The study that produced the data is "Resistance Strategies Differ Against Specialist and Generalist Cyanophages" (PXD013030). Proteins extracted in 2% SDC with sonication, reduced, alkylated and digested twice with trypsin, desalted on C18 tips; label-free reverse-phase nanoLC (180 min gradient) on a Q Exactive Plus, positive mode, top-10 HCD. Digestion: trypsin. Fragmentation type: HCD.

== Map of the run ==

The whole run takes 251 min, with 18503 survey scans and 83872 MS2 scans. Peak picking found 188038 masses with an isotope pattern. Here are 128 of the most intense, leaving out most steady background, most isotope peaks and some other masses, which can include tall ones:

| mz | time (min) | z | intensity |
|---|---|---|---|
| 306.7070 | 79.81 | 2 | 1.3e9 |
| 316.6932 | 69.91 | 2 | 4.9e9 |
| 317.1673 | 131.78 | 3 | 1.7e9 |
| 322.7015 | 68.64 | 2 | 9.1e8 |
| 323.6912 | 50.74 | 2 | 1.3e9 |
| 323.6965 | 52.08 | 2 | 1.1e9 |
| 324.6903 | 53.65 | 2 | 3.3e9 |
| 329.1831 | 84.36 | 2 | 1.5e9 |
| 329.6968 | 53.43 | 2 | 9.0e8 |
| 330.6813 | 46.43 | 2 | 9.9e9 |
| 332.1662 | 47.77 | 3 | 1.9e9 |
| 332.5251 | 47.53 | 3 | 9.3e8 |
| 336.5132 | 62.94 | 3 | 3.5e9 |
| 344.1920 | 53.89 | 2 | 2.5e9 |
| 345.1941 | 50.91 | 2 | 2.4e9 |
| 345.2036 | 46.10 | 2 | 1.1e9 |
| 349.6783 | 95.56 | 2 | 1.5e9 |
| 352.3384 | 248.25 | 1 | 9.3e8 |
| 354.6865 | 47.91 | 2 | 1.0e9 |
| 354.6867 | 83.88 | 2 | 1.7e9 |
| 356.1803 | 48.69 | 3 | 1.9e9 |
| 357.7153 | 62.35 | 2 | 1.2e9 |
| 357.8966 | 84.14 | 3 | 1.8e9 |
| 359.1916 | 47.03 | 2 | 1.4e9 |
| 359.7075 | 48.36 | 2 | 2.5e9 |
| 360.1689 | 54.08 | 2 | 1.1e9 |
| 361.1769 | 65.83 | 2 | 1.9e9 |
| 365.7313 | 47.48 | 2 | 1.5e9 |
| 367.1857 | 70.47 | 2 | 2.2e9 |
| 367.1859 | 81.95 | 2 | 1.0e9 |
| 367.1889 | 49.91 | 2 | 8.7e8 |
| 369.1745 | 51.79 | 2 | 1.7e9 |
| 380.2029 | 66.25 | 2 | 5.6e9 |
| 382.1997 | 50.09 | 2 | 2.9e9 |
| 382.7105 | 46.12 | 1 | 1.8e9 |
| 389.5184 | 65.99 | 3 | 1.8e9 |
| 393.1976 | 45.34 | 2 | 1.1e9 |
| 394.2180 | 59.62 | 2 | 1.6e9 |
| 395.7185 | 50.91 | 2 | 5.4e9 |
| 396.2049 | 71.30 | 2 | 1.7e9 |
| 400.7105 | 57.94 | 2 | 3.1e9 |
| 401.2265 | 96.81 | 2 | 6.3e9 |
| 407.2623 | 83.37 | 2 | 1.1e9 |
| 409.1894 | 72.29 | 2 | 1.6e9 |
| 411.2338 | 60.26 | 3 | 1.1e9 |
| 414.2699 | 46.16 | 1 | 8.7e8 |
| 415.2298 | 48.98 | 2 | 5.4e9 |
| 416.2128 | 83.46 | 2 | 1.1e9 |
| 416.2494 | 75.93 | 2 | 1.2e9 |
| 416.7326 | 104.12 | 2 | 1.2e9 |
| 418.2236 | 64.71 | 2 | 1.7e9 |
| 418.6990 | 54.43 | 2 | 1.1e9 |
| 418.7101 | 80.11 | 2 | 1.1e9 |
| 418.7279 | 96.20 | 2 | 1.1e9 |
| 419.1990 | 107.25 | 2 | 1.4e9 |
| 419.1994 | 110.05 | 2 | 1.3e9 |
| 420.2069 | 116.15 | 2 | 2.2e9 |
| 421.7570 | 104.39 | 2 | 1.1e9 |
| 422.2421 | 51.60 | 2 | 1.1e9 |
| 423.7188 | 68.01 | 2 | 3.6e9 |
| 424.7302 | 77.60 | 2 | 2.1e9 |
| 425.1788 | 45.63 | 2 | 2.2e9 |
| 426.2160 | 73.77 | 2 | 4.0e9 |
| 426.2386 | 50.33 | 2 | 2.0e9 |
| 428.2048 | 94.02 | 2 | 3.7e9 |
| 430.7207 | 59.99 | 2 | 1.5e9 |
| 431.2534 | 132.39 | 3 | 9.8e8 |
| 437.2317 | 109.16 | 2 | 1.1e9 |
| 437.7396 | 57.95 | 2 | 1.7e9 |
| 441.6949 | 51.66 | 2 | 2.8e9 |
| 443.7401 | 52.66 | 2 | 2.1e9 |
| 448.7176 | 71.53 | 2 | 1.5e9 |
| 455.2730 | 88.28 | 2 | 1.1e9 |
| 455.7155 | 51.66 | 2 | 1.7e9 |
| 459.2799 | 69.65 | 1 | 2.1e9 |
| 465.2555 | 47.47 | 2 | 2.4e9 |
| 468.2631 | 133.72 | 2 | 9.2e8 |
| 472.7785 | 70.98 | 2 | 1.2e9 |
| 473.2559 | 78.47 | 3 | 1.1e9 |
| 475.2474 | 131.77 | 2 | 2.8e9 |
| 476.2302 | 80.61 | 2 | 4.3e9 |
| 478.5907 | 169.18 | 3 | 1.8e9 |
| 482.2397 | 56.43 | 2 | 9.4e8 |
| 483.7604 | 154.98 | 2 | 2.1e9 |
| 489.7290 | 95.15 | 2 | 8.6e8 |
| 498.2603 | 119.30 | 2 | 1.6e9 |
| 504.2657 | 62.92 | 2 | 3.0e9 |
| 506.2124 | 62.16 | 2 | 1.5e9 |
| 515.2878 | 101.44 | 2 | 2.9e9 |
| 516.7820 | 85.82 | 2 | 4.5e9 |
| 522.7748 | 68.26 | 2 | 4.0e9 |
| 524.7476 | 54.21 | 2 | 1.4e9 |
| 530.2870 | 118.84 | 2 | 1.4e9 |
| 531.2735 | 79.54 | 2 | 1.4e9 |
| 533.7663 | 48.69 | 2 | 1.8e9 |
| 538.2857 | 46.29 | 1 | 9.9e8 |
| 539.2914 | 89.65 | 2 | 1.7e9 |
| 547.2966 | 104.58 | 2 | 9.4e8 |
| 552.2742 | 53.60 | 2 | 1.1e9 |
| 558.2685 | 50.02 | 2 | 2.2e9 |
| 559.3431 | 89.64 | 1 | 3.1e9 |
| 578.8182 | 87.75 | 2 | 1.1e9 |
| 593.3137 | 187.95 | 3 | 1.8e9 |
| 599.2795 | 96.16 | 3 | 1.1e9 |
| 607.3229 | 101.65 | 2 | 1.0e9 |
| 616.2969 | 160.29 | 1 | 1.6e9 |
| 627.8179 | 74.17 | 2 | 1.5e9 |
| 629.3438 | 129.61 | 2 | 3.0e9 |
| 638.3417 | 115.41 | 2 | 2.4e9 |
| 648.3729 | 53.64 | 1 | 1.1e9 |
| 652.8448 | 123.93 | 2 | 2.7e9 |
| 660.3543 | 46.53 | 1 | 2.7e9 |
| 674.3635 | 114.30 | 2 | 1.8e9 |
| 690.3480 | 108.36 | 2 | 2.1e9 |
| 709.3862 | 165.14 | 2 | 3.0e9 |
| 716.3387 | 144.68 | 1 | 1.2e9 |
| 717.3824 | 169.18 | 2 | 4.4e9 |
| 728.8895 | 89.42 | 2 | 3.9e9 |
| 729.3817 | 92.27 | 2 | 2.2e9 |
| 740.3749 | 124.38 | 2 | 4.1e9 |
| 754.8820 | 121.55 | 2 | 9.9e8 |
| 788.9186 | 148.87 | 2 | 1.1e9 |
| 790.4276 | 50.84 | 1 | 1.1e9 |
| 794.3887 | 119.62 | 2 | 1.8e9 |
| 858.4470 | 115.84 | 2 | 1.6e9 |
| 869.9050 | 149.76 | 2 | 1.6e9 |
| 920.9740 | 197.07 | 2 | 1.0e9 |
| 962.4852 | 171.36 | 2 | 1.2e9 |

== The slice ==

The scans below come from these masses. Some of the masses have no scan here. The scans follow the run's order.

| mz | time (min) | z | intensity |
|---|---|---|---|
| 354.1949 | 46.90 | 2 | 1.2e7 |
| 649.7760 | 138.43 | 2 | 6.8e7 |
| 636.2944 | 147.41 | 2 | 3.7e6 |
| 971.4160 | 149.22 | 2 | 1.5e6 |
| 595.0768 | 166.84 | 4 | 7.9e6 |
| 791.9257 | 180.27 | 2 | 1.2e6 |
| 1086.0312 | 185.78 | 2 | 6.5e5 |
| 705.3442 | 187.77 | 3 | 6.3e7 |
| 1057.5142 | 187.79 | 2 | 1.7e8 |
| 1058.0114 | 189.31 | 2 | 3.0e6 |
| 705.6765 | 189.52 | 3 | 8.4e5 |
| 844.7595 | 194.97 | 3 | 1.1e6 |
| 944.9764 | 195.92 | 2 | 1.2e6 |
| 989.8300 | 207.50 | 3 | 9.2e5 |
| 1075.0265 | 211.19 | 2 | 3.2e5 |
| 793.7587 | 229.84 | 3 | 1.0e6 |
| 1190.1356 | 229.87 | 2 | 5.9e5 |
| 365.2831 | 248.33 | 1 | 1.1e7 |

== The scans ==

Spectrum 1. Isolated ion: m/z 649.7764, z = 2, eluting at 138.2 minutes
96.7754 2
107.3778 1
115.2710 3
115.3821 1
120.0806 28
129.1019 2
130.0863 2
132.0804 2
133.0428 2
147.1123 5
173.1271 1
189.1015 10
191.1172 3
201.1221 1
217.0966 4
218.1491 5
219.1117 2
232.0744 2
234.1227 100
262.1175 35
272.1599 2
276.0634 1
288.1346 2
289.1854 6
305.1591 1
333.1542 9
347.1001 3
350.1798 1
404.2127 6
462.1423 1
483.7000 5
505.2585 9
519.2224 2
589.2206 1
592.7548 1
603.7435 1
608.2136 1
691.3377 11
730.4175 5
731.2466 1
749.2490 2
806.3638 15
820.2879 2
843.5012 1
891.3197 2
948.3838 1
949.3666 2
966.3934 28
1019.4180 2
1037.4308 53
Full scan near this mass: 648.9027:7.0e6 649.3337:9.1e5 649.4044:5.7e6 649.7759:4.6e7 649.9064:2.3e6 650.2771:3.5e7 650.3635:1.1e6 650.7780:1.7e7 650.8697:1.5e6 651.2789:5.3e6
Annotated peaks: 234.1227 [a_2], 1037.4308 [y_9], 262.1175 [b_2], 120.0806 [F immonium], 966.3934 [y_8], 806.3638 [y_7], 691.3377 [y_6], 333.1542 [b_3], 505.2585 [y_5], 404.2127 [y_4], 289.1854 [y_3], 147.1123 [y_1], 218.1491 [y_2], 483.7000 [y_8++], 191.1172 [int FA-CO], 347.1001 [int AC[+57.0215]D], 133.0428 [C(cam) immonium], 288.1346 [int WT], 949.3666 [y_8-NH3], 232.0744 [int AC[+57.0215]], 219.1117 [int FA], 129.1019 [y_1-H2O], 519.2224 [y_9++], 130.0863 [y_1-NH3], 1019.4180 [y_9-H2O], 272.1599 [y_3-NH3], 201.1221 [y_2-NH3], 305.1591 [a_3], 462.1423 [int C[+57.0215]DW], 276.0634 [int C[+57.0215]D], 948.3838 [y_8-H2O], 608.2136 [b_5], 592.7548 [y_10++]
Best candidate: [+57.0215]-GFAC[+57.0215]DWTDAAK
Confidence in the match: 75%

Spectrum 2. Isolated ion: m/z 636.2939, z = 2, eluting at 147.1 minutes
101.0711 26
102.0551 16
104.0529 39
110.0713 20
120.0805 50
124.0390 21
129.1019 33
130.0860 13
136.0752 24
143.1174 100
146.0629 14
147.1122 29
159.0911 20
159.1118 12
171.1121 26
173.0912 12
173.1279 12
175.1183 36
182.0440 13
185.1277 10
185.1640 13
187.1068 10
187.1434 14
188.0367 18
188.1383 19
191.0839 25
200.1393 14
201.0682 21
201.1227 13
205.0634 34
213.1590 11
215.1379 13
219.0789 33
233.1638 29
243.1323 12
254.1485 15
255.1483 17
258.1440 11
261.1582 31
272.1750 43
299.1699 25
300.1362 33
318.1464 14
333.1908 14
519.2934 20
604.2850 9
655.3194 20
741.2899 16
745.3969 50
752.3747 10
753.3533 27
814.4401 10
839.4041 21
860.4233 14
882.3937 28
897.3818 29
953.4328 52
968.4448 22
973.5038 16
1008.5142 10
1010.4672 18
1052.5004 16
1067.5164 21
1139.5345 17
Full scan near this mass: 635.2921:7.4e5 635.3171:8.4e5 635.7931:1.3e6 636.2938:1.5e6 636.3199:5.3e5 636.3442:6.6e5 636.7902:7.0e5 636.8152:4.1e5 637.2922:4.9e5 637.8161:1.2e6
Annotated peaks: 120.0805 [F immonium], 104.0529 [M immonium], 175.1183 [y_1], 205.0634 [b_2], 968.4448 [y_8], 839.4041 [y_7], 1067.5164 [y_9], 102.0551 [E immonium], 752.3747 [y_6]
Best candidate: GM[+15.9949]VESAMEFVR
Confidence in the match: 90%

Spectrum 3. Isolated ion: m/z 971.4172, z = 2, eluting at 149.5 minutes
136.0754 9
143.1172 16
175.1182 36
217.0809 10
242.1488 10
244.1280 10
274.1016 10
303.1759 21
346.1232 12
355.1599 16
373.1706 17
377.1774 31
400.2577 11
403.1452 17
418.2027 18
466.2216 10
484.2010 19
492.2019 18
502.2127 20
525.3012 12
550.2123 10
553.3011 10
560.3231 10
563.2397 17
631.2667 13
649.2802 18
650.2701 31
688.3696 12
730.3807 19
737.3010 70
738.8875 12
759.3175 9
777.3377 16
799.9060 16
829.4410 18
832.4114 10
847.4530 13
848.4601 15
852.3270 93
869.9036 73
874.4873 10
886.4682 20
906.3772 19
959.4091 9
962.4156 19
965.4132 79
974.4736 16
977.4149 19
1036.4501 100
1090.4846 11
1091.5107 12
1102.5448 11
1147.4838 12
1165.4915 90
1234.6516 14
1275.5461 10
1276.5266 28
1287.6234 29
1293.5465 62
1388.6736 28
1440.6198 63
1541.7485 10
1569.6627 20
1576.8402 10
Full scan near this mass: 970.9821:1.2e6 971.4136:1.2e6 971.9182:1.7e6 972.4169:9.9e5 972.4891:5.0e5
Annotated peaks: 1036.4501 [y_10], 852.3270 [y_8], 1165.4915 [y_11], 965.4132 [y_9], 737.3010 [y_7], 1440.6198 [y_13], 1293.5465 [y_12], 175.1182 [y_1], 377.1774 [y_3], 650.2701 [y_6], 1276.5266 [y_12-NH3], 1569.6627 [y_14], 502.2127 [b_5], 962.4156 [p-H2O++], 484.2010 [b_5-H2O], 906.3772 [b_8], 977.4149 [b_9], 492.2019 [y_4], 649.2802 [b_6], 563.2397 [y_5], 403.1452 [int GSEE], 373.1706 [b_4], 777.3377 [b_7], 355.1599 [b_4-H2O], 631.2667 [b_6-H2O], 1147.4838 [y_11-H2O], 346.1232 [int SEE], 217.0809 [int SE], 244.1280 [b_3], 274.1016 [int GSE], 959.4091 [b_9-H2O]
Best candidate: VGSEEFQEALDSSADSDR
Confidence in the match: 99%

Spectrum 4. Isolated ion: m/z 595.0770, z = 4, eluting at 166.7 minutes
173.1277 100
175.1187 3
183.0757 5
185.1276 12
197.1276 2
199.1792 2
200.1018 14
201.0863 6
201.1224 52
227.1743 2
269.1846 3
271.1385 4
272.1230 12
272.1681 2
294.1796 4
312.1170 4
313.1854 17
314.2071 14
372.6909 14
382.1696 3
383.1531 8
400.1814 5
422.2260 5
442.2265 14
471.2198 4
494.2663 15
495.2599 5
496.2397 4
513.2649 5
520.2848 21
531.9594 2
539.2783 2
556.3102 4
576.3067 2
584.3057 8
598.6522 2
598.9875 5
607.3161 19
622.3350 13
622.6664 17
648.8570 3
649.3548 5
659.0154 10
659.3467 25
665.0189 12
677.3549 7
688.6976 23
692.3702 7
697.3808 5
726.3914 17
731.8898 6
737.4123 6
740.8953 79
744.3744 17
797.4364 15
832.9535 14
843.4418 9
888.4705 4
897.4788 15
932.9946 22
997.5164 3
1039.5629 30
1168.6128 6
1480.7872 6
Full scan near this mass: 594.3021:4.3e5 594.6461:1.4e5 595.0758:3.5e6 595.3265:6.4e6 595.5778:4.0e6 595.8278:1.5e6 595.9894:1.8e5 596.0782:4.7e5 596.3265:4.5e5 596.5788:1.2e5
Annotated peaks: 173.1277 [a_2], 740.8953 [y_13++], 201.1224 [b_2], 1039.5629 [y_9], 688.6976 [y_19+++], 932.9946 [y_17++], 520.2848 [y_4], 607.3161 [y_5], 622.6664 [y_17+++ 13C], 726.3914 [y_20+++], 744.3744 [y_6], 313.1854 [int LAQ], 797.4364 [y_14++], 494.2663 [y_13+++], 897.4788 [y_16++], 314.2071 [b_3], 372.6909 [y_6++], 200.1018 [int AQ], 442.2265 [int PSKE], 832.9535 [y_15++], 622.3350 [y_17+++], 185.1276 [int LA], 665.0189 [y_18+++], 272.1230 [int AEA], 843.4418 [y_7], 692.3702 [y_12++], 1168.6128 [y_10], 201.0863 [int AE], 731.8898 [y_13-H2O++], 1480.7872 [y_13], 422.2260 [y_7++], 183.0757 [int AE-H2O], 400.1814 [int AQAE], 271.1385 [int AQA], 888.4705 [y_16-H2O++], 175.1187 [y_1], 648.8570 [y_11++], 539.2783 [int PSKEP], 598.6522 [y_16+++], 197.1276 [int PV], 272.1681 [y_2], 227.1743 [int LL], 531.9594 [y_14+++], 199.1792 [int LL-CO]
Best candidate: SLLAQAEALPSKEPVVHSFTPR
Confidence in the match: 99%

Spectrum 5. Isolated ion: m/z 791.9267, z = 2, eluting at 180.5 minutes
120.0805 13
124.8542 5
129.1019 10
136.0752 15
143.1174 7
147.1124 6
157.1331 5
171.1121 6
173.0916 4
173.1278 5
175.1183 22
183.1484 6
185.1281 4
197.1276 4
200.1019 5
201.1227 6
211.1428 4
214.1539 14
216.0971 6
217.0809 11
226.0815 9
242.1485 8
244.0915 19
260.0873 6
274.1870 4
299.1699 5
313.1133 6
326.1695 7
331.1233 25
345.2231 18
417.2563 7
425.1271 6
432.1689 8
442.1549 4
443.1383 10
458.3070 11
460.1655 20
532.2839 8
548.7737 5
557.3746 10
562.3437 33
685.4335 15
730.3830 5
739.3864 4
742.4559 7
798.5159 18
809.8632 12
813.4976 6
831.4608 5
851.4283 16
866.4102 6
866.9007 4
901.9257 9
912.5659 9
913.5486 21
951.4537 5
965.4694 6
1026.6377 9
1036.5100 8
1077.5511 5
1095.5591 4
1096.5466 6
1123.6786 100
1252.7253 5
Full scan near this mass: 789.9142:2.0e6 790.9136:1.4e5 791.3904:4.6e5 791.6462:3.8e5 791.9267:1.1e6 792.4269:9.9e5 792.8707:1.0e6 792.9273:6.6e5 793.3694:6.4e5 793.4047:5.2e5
Annotated peaks: 1123.6786 [y_10], 562.3437 [y_10++], 331.1233 [b_3], 175.1183 [y_1], 913.5486 [y_8], 460.1655 [b_4], 244.0915 [int NE], 345.2231 [y_3], 798.5159 [y_7], 685.4335 [y_6], 214.1539 [int LQ-CO], 217.0809 [b_2], 458.3070 [y_4], 557.3746 [y_5], 443.1383 [b_4-NH3], 226.0815 [int NE-H2O], 432.1689 [a_4], 242.1485 [int LQ], 326.1695 [int PLD], 143.1174 [int AV-CO], 216.0971 [int NE-CO], 171.1121 [int AV], 313.1133 [b_3-H2O], 183.1484 [int PL-CO], 157.1331 [int IA-CO], 1252.7253 [y_11], 185.1281 [int IA], 211.1428 [int PL], 442.1549 [b_4-H2O], 274.1870 [y_2]
Best candidate: TDNEPLDLQVIAVR
Confidence in the match: 99%

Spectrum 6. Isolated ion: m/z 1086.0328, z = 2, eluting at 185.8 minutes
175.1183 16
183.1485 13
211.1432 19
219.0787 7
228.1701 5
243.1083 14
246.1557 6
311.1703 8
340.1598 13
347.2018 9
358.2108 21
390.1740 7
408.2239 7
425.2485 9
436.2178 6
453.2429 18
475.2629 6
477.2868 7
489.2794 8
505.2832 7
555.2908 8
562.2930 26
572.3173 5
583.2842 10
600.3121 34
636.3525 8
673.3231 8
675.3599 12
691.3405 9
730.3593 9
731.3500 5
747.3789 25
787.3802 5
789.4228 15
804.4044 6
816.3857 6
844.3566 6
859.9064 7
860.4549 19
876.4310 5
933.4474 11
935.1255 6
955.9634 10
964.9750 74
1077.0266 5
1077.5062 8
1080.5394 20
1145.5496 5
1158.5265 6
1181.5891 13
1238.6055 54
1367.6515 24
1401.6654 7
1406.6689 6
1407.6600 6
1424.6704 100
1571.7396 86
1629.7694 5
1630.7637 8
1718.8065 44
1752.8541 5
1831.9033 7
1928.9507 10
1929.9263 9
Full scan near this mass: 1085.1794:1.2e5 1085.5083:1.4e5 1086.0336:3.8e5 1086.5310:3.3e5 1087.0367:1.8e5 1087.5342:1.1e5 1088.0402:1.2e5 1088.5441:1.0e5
Annotated peaks: -
Best candidate: none found

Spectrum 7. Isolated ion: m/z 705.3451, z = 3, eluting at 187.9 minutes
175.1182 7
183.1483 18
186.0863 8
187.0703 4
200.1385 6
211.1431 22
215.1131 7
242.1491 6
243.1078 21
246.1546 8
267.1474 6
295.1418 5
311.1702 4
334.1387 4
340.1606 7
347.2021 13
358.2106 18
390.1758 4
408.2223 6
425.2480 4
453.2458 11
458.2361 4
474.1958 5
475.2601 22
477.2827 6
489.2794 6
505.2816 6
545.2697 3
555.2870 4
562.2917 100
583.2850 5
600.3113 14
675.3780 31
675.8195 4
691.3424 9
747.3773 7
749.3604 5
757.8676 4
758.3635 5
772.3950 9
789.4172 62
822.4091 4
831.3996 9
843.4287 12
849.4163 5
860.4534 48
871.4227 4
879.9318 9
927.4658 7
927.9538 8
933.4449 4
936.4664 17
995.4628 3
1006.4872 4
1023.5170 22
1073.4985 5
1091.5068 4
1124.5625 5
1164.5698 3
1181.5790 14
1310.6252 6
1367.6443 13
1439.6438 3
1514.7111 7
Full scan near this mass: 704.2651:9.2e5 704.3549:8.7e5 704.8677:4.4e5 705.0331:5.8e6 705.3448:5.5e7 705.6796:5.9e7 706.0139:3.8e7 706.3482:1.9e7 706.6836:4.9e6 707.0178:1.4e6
Annotated peaks: 562.2917 [y_5], 789.4172 [y_7], 860.4534 [y_8], 675.3780 [y_6], 475.2601 [y_4], 211.1431 [int PL], 1023.5170 [y_9], 243.1078 [b_3], 183.1483 [int PL-CO], 358.2106 [int PLF], 936.4664 [y_17++], 1181.5790 [y_11], 600.3113 [b_6], 1367.6443 [y_13], 347.2021 [y_3], 843.4287 [y_8-NH3], 453.2458 [b_5], 772.3950 [y_7-NH3], 691.3424 [int PLFFGE], 831.3996 [y_15++], 186.0863 [int GQ], 927.9538 [y_17-NH3++], 246.1546 [y_2], 1514.7111 [y_14], 747.3773 [b_7], 175.1182 [y_1], 215.1131 [a_3], 927.4658 [y_17-H2O++], 340.1606 [b_4], 267.1474 [int FF-CO], 505.2816 [int PLFF], 1310.6252 [y_12], 295.1418 [int FF], 758.3635 [y_14++ 13C], 1124.5625 [y_10], 1073.4985 [b_11-H2O], 583.2850 [b_6-NH3], 757.8676 [y_14++], 425.2480 [a_5], 1091.5068 [b_11], 458.2361 [y_4-NH3], 1006.4872 [y_9-NH3], 933.4449 [b_9], 334.1387 [int FGE], 675.8195 [y_13-NH3++], 187.0703 [int GE], 1439.6438 [b_14], 545.2697 [y_5-NH3], 1164.5698 [y_11-NH3]
Best candidate: GGQPLFFGEGTYANLSQTAR
Confidence in the match: 99%

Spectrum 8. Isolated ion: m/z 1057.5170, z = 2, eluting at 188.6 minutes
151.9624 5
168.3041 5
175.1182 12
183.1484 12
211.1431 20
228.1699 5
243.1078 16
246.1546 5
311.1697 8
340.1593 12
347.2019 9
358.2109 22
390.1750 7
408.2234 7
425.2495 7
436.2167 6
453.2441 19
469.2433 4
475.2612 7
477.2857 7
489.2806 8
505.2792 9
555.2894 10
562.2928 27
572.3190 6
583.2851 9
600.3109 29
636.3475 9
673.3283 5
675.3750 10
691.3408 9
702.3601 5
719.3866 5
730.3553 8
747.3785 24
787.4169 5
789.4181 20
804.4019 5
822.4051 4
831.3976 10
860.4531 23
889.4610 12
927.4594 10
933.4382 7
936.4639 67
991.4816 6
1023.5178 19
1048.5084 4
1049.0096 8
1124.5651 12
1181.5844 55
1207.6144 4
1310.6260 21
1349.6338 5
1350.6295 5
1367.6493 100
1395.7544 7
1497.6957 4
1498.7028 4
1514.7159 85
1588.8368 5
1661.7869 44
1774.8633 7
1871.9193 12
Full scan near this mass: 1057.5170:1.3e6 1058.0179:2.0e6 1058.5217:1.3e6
The same neutral mass as scan 7, in a different charge state. Recurring here: that scan's y_9, y_10, y_11, y_12, y_13, y_14, y_15++ and y_17++.
Annotated peaks: 1367.6493 [y_13], 1514.7159 [y_14], 936.4639 [y_17++], 1181.5844 [y_11], 1661.7869 [y_15], 600.3109 [b_6], 562.2928 [y_5], 747.3785 [b_7], 860.4531 [y_8], 358.2109 [int PLF], 1310.6260 [y_12], 211.1431 [int PL], 789.4181 [y_7], 1023.5178 [y_9], 453.2441 [b_5], 243.1078 [b_3], 183.1484 [int PL-CO], 340.1593 [b_4], 1871.9193 [y_17], 1124.5651 [y_10], 175.1182 [y_1], 927.4594 [y_17-H2O++], 675.3750 [y_6], 831.3976 [y_15++], 347.2019 [y_3], 505.2792 [int PLFF], 691.3408 [int PLFFGE], 583.2851 [b_6-NH3], 730.3553 [b_7-NH3], 1049.0096 [p-NH3++], 933.4382 [b_9], 408.2234 [int LFF], 1774.8633 [y_16], 475.2612 [y_4], 425.2495 [a_5], 991.4816 [y_18-H2O++], 436.2167 [b_5-NH3], 572.3190 [a_6], 246.1546 [y_2], 1350.6295 [y_13-NH3], 804.4019 [b_8], 1349.6338 [y_13-H2O], 719.3866 [a_7], 1048.5084 [p-H2O++], 1498.7028 [y_14-NH3 13C], 1497.6957 [y_14-NH3]
Best candidate: GGQPLFFGEGTYANLSQTAR
Confidence in the match: 99%

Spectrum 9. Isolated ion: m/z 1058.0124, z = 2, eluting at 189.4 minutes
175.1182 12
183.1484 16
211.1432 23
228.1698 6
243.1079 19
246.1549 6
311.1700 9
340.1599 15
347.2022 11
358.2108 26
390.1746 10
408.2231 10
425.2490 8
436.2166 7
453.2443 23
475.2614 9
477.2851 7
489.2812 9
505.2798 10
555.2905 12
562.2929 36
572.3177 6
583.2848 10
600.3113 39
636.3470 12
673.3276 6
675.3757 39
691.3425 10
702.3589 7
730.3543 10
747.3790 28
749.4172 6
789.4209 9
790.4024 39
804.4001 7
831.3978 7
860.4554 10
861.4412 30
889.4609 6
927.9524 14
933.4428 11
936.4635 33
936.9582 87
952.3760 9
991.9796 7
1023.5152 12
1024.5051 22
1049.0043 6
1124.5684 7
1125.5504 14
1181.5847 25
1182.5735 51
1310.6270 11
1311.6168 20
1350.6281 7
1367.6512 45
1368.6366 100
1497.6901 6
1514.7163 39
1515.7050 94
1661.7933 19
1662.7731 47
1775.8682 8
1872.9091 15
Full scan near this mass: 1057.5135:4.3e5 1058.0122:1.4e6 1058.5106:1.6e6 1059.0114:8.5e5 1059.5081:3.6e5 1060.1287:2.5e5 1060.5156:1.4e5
Relative to scan 8, this peptide measures about 0.99 Da heavier. Recurring here: that scan's b_8, b_9, y_1, y_2, y_3, y_4, y_5 and y_6. Shifted by that mass: scan 8's y_7 to 790.4024, y_8 to 861.4412, y_9 to 1024.5051, y_10 to 1125.5504, y_11 to 1182.5735.
Annotated peaks: 1368.6366 [y_13], 1515.7050 [y_14], 936.9582 [y_17++], 1182.5735 [y_11], 1662.7731 [y_15], 790.4024 [y_7], 600.3113 [b_6], 675.3757 [y_6], 562.2929 [y_5], 861.4412 [y_8], 747.3790 [b_7], 358.2108 [int PLF], 453.2443 [b_5], 211.1432 [int PL], 1024.5051 [y_9], 1311.6168 [y_12], 243.1079 [b_3], 183.1484 [int PL-CO], 1872.9091 [y_17], 340.1599 [b_4], 1125.5504 [y_10], 927.9524 [y_17-H2O++], 175.1182 [y_1], 933.4428 [b_9], 347.2022 [y_3], 691.3425 [int PLFFGE], 730.3543 [b_7-NH3], 583.2848 [b_6-NH3], 505.2798 [int PLFF], 475.2614 [y_4], 425.2490 [a_5], 1775.8682 [y_16], 436.2166 [b_5-NH3], 804.4001 [b_8], 1350.6281 [y_13-H2O], 991.9796 [y_18-H2O++], 246.1549 [y_2], 572.3177 [a_6], 1497.6901 [y_14-H2O], 1049.0043 [p-H2O++]
Best candidate: GGQPLFFGEGTYAN[+0.9840]LSQTAR
Confidence in the match: 99%

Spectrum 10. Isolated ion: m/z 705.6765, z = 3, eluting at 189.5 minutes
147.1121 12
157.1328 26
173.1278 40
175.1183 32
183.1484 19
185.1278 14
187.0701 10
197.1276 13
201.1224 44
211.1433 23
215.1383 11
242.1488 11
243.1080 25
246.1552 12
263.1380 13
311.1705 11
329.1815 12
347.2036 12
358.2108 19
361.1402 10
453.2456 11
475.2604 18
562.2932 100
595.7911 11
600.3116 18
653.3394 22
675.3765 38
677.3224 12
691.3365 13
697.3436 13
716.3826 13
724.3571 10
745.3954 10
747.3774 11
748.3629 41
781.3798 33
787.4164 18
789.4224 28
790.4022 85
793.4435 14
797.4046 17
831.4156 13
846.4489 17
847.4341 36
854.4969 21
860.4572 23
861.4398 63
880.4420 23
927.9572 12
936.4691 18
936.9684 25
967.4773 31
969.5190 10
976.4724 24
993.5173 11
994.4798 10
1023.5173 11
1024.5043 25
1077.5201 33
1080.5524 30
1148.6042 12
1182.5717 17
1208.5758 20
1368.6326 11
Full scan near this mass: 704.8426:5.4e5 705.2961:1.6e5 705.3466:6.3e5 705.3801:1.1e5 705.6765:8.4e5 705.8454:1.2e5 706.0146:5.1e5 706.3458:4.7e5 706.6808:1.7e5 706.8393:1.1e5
Same neutral mass as scan 9, at another charge and at about the same time. Recurring here: that scan's y_4, y_5, y_6, y_7, y_8, y_9, y_11 and y_13.
Annotated peaks: 562.2932 [y_5], 790.4022 [y_7], 861.4398 [y_8], 675.3765 [y_6], 175.1183 [y_1], 1024.5043 [y_9], 243.1080 [b_3], 358.2108 [int PLF], 600.3116 [b_6], 475.2604 [y_4], 1182.5717 [y_11], 246.1552 [y_2], 927.9572 [y_17-H2O++], 347.2036 [y_3], 329.1815 [int LSQ], 453.2456 [b_5], 747.3774 [b_7], 311.1705 [int LSQ-H2O], 1368.6326 [y_13]
Best candidate: GGQPLFFGEGTYAN[+0.9840]LSQTAR
Confidence in the match: 99%

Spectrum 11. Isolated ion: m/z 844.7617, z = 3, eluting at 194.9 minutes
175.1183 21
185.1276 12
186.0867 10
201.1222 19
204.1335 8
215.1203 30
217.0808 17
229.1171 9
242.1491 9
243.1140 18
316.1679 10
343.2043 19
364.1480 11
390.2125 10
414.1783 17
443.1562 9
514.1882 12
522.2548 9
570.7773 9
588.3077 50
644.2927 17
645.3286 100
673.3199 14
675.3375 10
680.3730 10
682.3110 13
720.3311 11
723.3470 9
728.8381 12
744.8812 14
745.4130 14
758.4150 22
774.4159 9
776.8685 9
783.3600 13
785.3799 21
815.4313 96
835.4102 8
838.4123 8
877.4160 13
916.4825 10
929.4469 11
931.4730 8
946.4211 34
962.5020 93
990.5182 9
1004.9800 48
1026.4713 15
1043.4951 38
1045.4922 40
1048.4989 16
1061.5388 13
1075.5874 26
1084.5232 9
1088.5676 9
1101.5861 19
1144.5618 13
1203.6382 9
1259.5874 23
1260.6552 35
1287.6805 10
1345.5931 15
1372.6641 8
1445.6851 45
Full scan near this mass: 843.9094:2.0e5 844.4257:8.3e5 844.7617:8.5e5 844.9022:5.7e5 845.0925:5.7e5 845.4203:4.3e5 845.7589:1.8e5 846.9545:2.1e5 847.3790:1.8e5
Annotated peaks: 645.3286 [y_6], 815.4313 [y_8], 962.5020 [y_9], 588.3077 [y_5], 1043.4951 [b_9], 1260.6552 [y_12], 1075.5874 [y_10], 758.4150 [y_7], 175.1183 [y_1], 785.3799 [b_14++], 201.1222 [a_2], 217.0808 [int DT], 414.1783 [int PMGQ], 1026.4713 [b_9-NH3], 744.8812 [y_14++], 728.8381 [b_13++], 720.3311 [b_13-NH3++], 929.4469 [b_8], 186.0867 [int GQ], 229.1171 [b_2], 522.2548 [b_9++], 570.7773 [b_10++], 242.1491 [int QL], 1203.6382 [y_11], 776.8685 [b_14-NH3++], 838.4123 [p-H2O+++]
Best candidate: IDTEKDINNPMGQLFGLGPSTQR picked at isotope +1
Confidence in the match: 99%

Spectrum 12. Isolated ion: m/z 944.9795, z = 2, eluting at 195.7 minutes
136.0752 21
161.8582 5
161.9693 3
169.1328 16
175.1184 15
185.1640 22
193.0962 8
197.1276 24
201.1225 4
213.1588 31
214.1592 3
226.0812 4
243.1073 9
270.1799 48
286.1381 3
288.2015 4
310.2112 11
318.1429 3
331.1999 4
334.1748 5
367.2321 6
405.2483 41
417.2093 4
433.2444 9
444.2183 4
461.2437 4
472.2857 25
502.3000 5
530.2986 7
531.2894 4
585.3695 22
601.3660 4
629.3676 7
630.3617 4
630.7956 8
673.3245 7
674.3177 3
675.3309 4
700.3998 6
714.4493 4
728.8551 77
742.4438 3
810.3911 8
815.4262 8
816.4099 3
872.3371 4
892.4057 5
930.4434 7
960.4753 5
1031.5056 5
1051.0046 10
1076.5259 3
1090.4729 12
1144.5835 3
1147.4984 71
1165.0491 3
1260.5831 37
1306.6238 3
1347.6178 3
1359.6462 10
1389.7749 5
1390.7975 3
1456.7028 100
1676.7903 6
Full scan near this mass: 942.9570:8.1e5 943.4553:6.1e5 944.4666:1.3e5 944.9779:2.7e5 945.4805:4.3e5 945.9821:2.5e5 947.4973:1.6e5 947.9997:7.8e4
Annotated peaks: 1456.7028 [y_13], 728.8551 [y_13++], 1147.4984 [y_10], 270.1799 [b_3], 405.2483 [a_4], 1260.5831 [y_11], 213.1588 [b_2], 472.2857 [y_4], 197.1276 [int PV], 585.3695 [y_5], 185.1640 [a_2], 136.0752 [Y immonium], 169.1328 [int PV-CO], 175.1184 [y_1], 1090.4729 [y_9], 310.2112 [int PVI], 1359.6462 [y_12], 433.2444 [b_4], 815.4262 [y_7], 630.7956 [y_11++], 810.3911 [y_14++], 629.3676 [b_6], 530.2986 [b_5], 930.4434 [y_8], 367.2321 [int PVIG], 700.3998 [y_6], 1676.7903 [y_15], 502.3000 [a_5], 334.1748 [int LGY], 417.2093 [int GYPV], 288.2015 [y_2], 601.3660 [a_6], 714.4493 [a_7], 201.1225 [int SL], 742.4438 [b_7], 318.1429 [int GYP]
Best candidate: VLGYPVIGC[+57.0215]DDDLPSLR
Confidence in the match: 99%

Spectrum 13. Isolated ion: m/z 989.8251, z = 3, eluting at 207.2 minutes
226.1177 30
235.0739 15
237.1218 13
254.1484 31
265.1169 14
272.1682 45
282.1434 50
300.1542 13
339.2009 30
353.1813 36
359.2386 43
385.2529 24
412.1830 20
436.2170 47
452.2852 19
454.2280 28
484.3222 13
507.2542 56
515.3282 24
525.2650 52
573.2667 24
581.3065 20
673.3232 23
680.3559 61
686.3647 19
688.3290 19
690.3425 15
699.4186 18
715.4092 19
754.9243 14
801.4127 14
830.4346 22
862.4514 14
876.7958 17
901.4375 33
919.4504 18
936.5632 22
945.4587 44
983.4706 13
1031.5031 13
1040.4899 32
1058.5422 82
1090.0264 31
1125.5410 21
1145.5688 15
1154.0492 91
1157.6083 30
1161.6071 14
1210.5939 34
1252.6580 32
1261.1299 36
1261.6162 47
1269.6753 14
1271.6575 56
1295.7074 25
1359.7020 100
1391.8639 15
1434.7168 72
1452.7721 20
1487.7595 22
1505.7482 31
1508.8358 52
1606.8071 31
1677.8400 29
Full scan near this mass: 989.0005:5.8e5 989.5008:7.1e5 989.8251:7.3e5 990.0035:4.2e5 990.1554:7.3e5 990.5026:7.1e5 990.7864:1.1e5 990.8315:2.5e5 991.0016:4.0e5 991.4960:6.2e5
Annotated peaks: 1154.0492 [y_20++], 1261.1299 [y_22++], 1210.5939 [y_21++], 1040.4899 [y_17++], 1090.0264 [y_18++], 1125.5410 [y_19++], 983.4706 [y_16++]
Best candidate: AC[+57.0215]TLTLGAVNTPLWDTETVQSDFDRR picked at isotope +1
Confidence in the match: 90%

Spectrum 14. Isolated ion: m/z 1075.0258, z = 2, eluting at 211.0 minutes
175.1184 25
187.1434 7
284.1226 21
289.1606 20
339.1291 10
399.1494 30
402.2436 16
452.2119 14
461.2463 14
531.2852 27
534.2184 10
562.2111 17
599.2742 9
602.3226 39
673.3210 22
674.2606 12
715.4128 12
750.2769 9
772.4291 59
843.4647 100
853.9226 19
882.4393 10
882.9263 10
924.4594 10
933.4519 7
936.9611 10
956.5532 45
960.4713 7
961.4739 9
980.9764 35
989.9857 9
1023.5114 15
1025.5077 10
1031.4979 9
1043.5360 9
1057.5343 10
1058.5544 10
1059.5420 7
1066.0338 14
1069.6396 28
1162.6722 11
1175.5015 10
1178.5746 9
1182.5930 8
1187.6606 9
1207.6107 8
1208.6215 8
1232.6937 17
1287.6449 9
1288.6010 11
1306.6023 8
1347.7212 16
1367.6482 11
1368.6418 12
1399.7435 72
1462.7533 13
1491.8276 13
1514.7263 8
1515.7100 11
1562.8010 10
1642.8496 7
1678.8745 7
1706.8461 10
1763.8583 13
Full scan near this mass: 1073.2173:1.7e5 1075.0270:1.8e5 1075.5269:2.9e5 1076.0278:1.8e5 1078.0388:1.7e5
Annotated peaks: 843.4647 [y_8], 772.4291 [y_7], 956.5532 [y_9], 602.3226 [y_5], 980.9764 [y_19-H2O++], 1069.6396 [y_10], 531.2852 [y_4], 175.1184 [y_1], 289.1606 [y_2], 853.9226 [y_15++], 1232.6937 [y_11], 1347.7212 [y_12], 402.2436 [y_3], 1066.0338 [p-H2O++], 1763.8583 [y_16], 1462.7533 [y_13], 715.4128 [y_6], 1288.6010 [b_13-H2O], 1706.8461 [y_15], 882.4393 [y_16++], 924.4594 [y_17-NH3++], 1025.5077 [y_20++], 1175.5015 [b_12-H2O], 961.4739 [y_18++], 989.9857 [y_19++], 1306.6023 [b_13], 1642.8496 [y_15-CH4SO]
Best candidate: VAGGTGPM[+15.9949]DDYLIAGLAEINR
Confidence in the match: 95%

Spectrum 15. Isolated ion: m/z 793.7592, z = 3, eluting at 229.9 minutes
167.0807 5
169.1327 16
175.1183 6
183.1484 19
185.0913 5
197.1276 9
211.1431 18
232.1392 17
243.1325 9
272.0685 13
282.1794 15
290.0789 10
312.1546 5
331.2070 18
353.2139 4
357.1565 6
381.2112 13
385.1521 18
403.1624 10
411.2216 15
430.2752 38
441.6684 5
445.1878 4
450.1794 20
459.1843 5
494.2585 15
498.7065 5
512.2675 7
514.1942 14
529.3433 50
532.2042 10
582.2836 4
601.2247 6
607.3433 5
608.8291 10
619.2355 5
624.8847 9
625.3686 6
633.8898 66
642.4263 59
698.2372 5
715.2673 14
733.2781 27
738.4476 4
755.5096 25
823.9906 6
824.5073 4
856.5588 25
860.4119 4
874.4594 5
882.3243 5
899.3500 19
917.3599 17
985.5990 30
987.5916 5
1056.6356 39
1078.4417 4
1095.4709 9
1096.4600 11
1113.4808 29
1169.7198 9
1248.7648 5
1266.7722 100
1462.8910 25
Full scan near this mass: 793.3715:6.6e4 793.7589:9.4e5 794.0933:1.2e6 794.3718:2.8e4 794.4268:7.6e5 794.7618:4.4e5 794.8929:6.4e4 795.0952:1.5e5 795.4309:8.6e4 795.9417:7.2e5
Annotated peaks: 1266.7722 [y_12], 633.8898 [y_12++], 642.4263 [y_6], 529.3433 [y_5], 1056.6356 [y_10], 430.2752 [y_4], 985.5990 [y_9], 1113.4808 [b_10], 733.2781 [b_6], 856.5588 [y_8], 1462.8910 [y_14], 755.5096 [y_7], 183.1484 [int PL-CO], 899.3500 [b_8-H2O], 385.1521 [b_3-H2O], 211.1431 [int PL], 331.2070 [y_3], 917.3599 [b_8], 232.1392 [y_2], 169.1327 [int PV-CO], 411.2216 [int PLAE], 282.1794 [int PLA], 715.2673 [b_6-H2O], 514.1942 [b_4-H2O], 272.0685 [b_2-H2O], 381.2112 [int PSPV], 1096.4600 [b_10-NH3], 403.1624 [b_3], 532.2042 [b_4], 290.0789 [b_2], 1169.7198 [y_11], 1095.4709 [b_10-H2O], 624.8847 [y_12-H2O++], 197.1276 [int PV], 243.1325 [int LE], 512.2675 [int PLAET], 175.1183 [y_1], 823.9906 [y_16++], 601.2247 [b_5-H2O], 607.3433 [int PVPLAE], 185.0913 [int PS], 167.0807 [int PS-H2O], 619.2355 [b_5], 1248.7648 [y_12-H2O]
Best candidate: EC[+57.0215]LESNPSPVPLAETLLVVVGR
Confidence in the match: 99%

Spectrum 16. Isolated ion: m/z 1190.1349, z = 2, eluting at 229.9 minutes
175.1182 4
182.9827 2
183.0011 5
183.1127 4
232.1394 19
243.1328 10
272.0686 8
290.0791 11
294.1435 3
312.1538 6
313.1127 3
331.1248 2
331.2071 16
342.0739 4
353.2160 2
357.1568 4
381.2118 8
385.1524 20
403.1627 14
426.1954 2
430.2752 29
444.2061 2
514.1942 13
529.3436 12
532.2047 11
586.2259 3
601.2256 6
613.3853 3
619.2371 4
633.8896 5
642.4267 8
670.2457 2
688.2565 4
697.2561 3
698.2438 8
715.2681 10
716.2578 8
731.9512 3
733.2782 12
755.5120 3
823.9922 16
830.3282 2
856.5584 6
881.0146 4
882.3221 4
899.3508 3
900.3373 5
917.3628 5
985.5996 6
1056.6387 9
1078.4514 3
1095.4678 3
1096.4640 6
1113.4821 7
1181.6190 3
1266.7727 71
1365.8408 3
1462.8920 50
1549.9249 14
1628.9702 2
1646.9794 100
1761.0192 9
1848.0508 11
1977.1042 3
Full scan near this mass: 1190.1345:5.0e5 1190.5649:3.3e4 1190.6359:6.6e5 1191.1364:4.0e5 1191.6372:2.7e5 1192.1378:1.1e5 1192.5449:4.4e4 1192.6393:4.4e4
Same neutral mass as scan 15, in a different charge state and at about the same time. Shared peaks include scan 15's y_7, y_8, y_9, y_10, y_12, y_12++, y_14 and y_16++.
Annotated peaks: 1646.9794 [y_16], 1266.7727 [y_12], 1462.8920 [y_14], 430.2752 [y_4], 385.1524 [b_3-H2O], 232.1394 [y_2], 331.2071 [y_3], 823.9922 [y_16++], 403.1627 [b_3], 1549.9249 [y_15], 514.1942 [b_4-H2O], 529.3436 [y_5], 733.2782 [b_6], 290.0791 [b_2], 1848.0508 [y_18], 532.2047 [b_4], 715.2681 [b_6-H2O], 243.1328 [int LE], 1761.0192 [y_17], 1056.6387 [y_10], 716.2578 [b_6-NH3], 381.2118 [int PSPV], 642.4267 [y_6], 272.0686 [b_2-H2O], 1113.4821 [b_10], 856.5584 [y_8], 601.2256 [b_5-H2O], 985.5996 [y_9], 1096.4640 [b_10-NH3], 917.3628 [b_8], 900.3373 [b_8-NH3], 633.8896 [y_12++], 881.0146 [y_17++], 175.1182 [y_1], 619.2371 [b_5], 899.3508 [b_8-H2O], 755.5120 [y_7], 1095.4678 [b_10-H2O], 1181.6190 [p-NH3++], 731.9512 [y_14++], 313.1127 [int ESN-H2O], 1365.8408 [y_13], 1977.1042 [y_19], 444.2061 [int LESN], 331.1248 [int ESN], 1628.9702 [y_16-H2O], 830.3282 [b_7]
Best candidate: EC[+57.0215]LESNPSPVPLAETLLVVVGR
Confidence in the match: 99%

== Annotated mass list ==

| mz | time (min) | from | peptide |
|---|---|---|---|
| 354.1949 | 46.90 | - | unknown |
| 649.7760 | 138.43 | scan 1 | [+57.0215]-GFAC[+57.0215]DWTDAAK (uncertain) |
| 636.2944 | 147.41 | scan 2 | GM[+15.9949]VESAMEFVR |
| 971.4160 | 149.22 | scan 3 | VGSEEFQEALDSSADSDR |
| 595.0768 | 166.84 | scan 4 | SLLAQAEALPSKEPVVHSFTPR |
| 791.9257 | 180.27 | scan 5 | TDNEPLDLQVIAVR |
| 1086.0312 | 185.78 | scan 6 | unknown |
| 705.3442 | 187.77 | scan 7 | GGQPLFFGEGTYANLSQTAR |
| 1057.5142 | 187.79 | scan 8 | GGQPLFFGEGTYANLSQTAR |
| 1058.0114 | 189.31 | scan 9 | GGQPLFFGEGTYAN[+0.9840]LSQTAR |
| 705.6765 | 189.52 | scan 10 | GGQPLFFGEGTYAN[+0.9840]LSQTAR |
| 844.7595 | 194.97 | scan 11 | IDTEKDINNPMGQLFGLGPSTQR picked at isotope +1 |
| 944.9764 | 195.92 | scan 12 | VLGYPVIGC[+57.0215]DDDLPSLR |
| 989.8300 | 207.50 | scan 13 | AC[+57.0215]TLTLGAVNTPLWDTETVQSDFDRR picked at isotope +1 |
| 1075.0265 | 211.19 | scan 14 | VAGGTGPM[+15.9949]DDYLIAGLAEINR |
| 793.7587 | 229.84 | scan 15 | EC[+57.0215]LESNPSPVPLAETLLVVVGR |
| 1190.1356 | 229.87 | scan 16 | EC[+57.0215]LESNPSPVPLAETLLVVVGR |
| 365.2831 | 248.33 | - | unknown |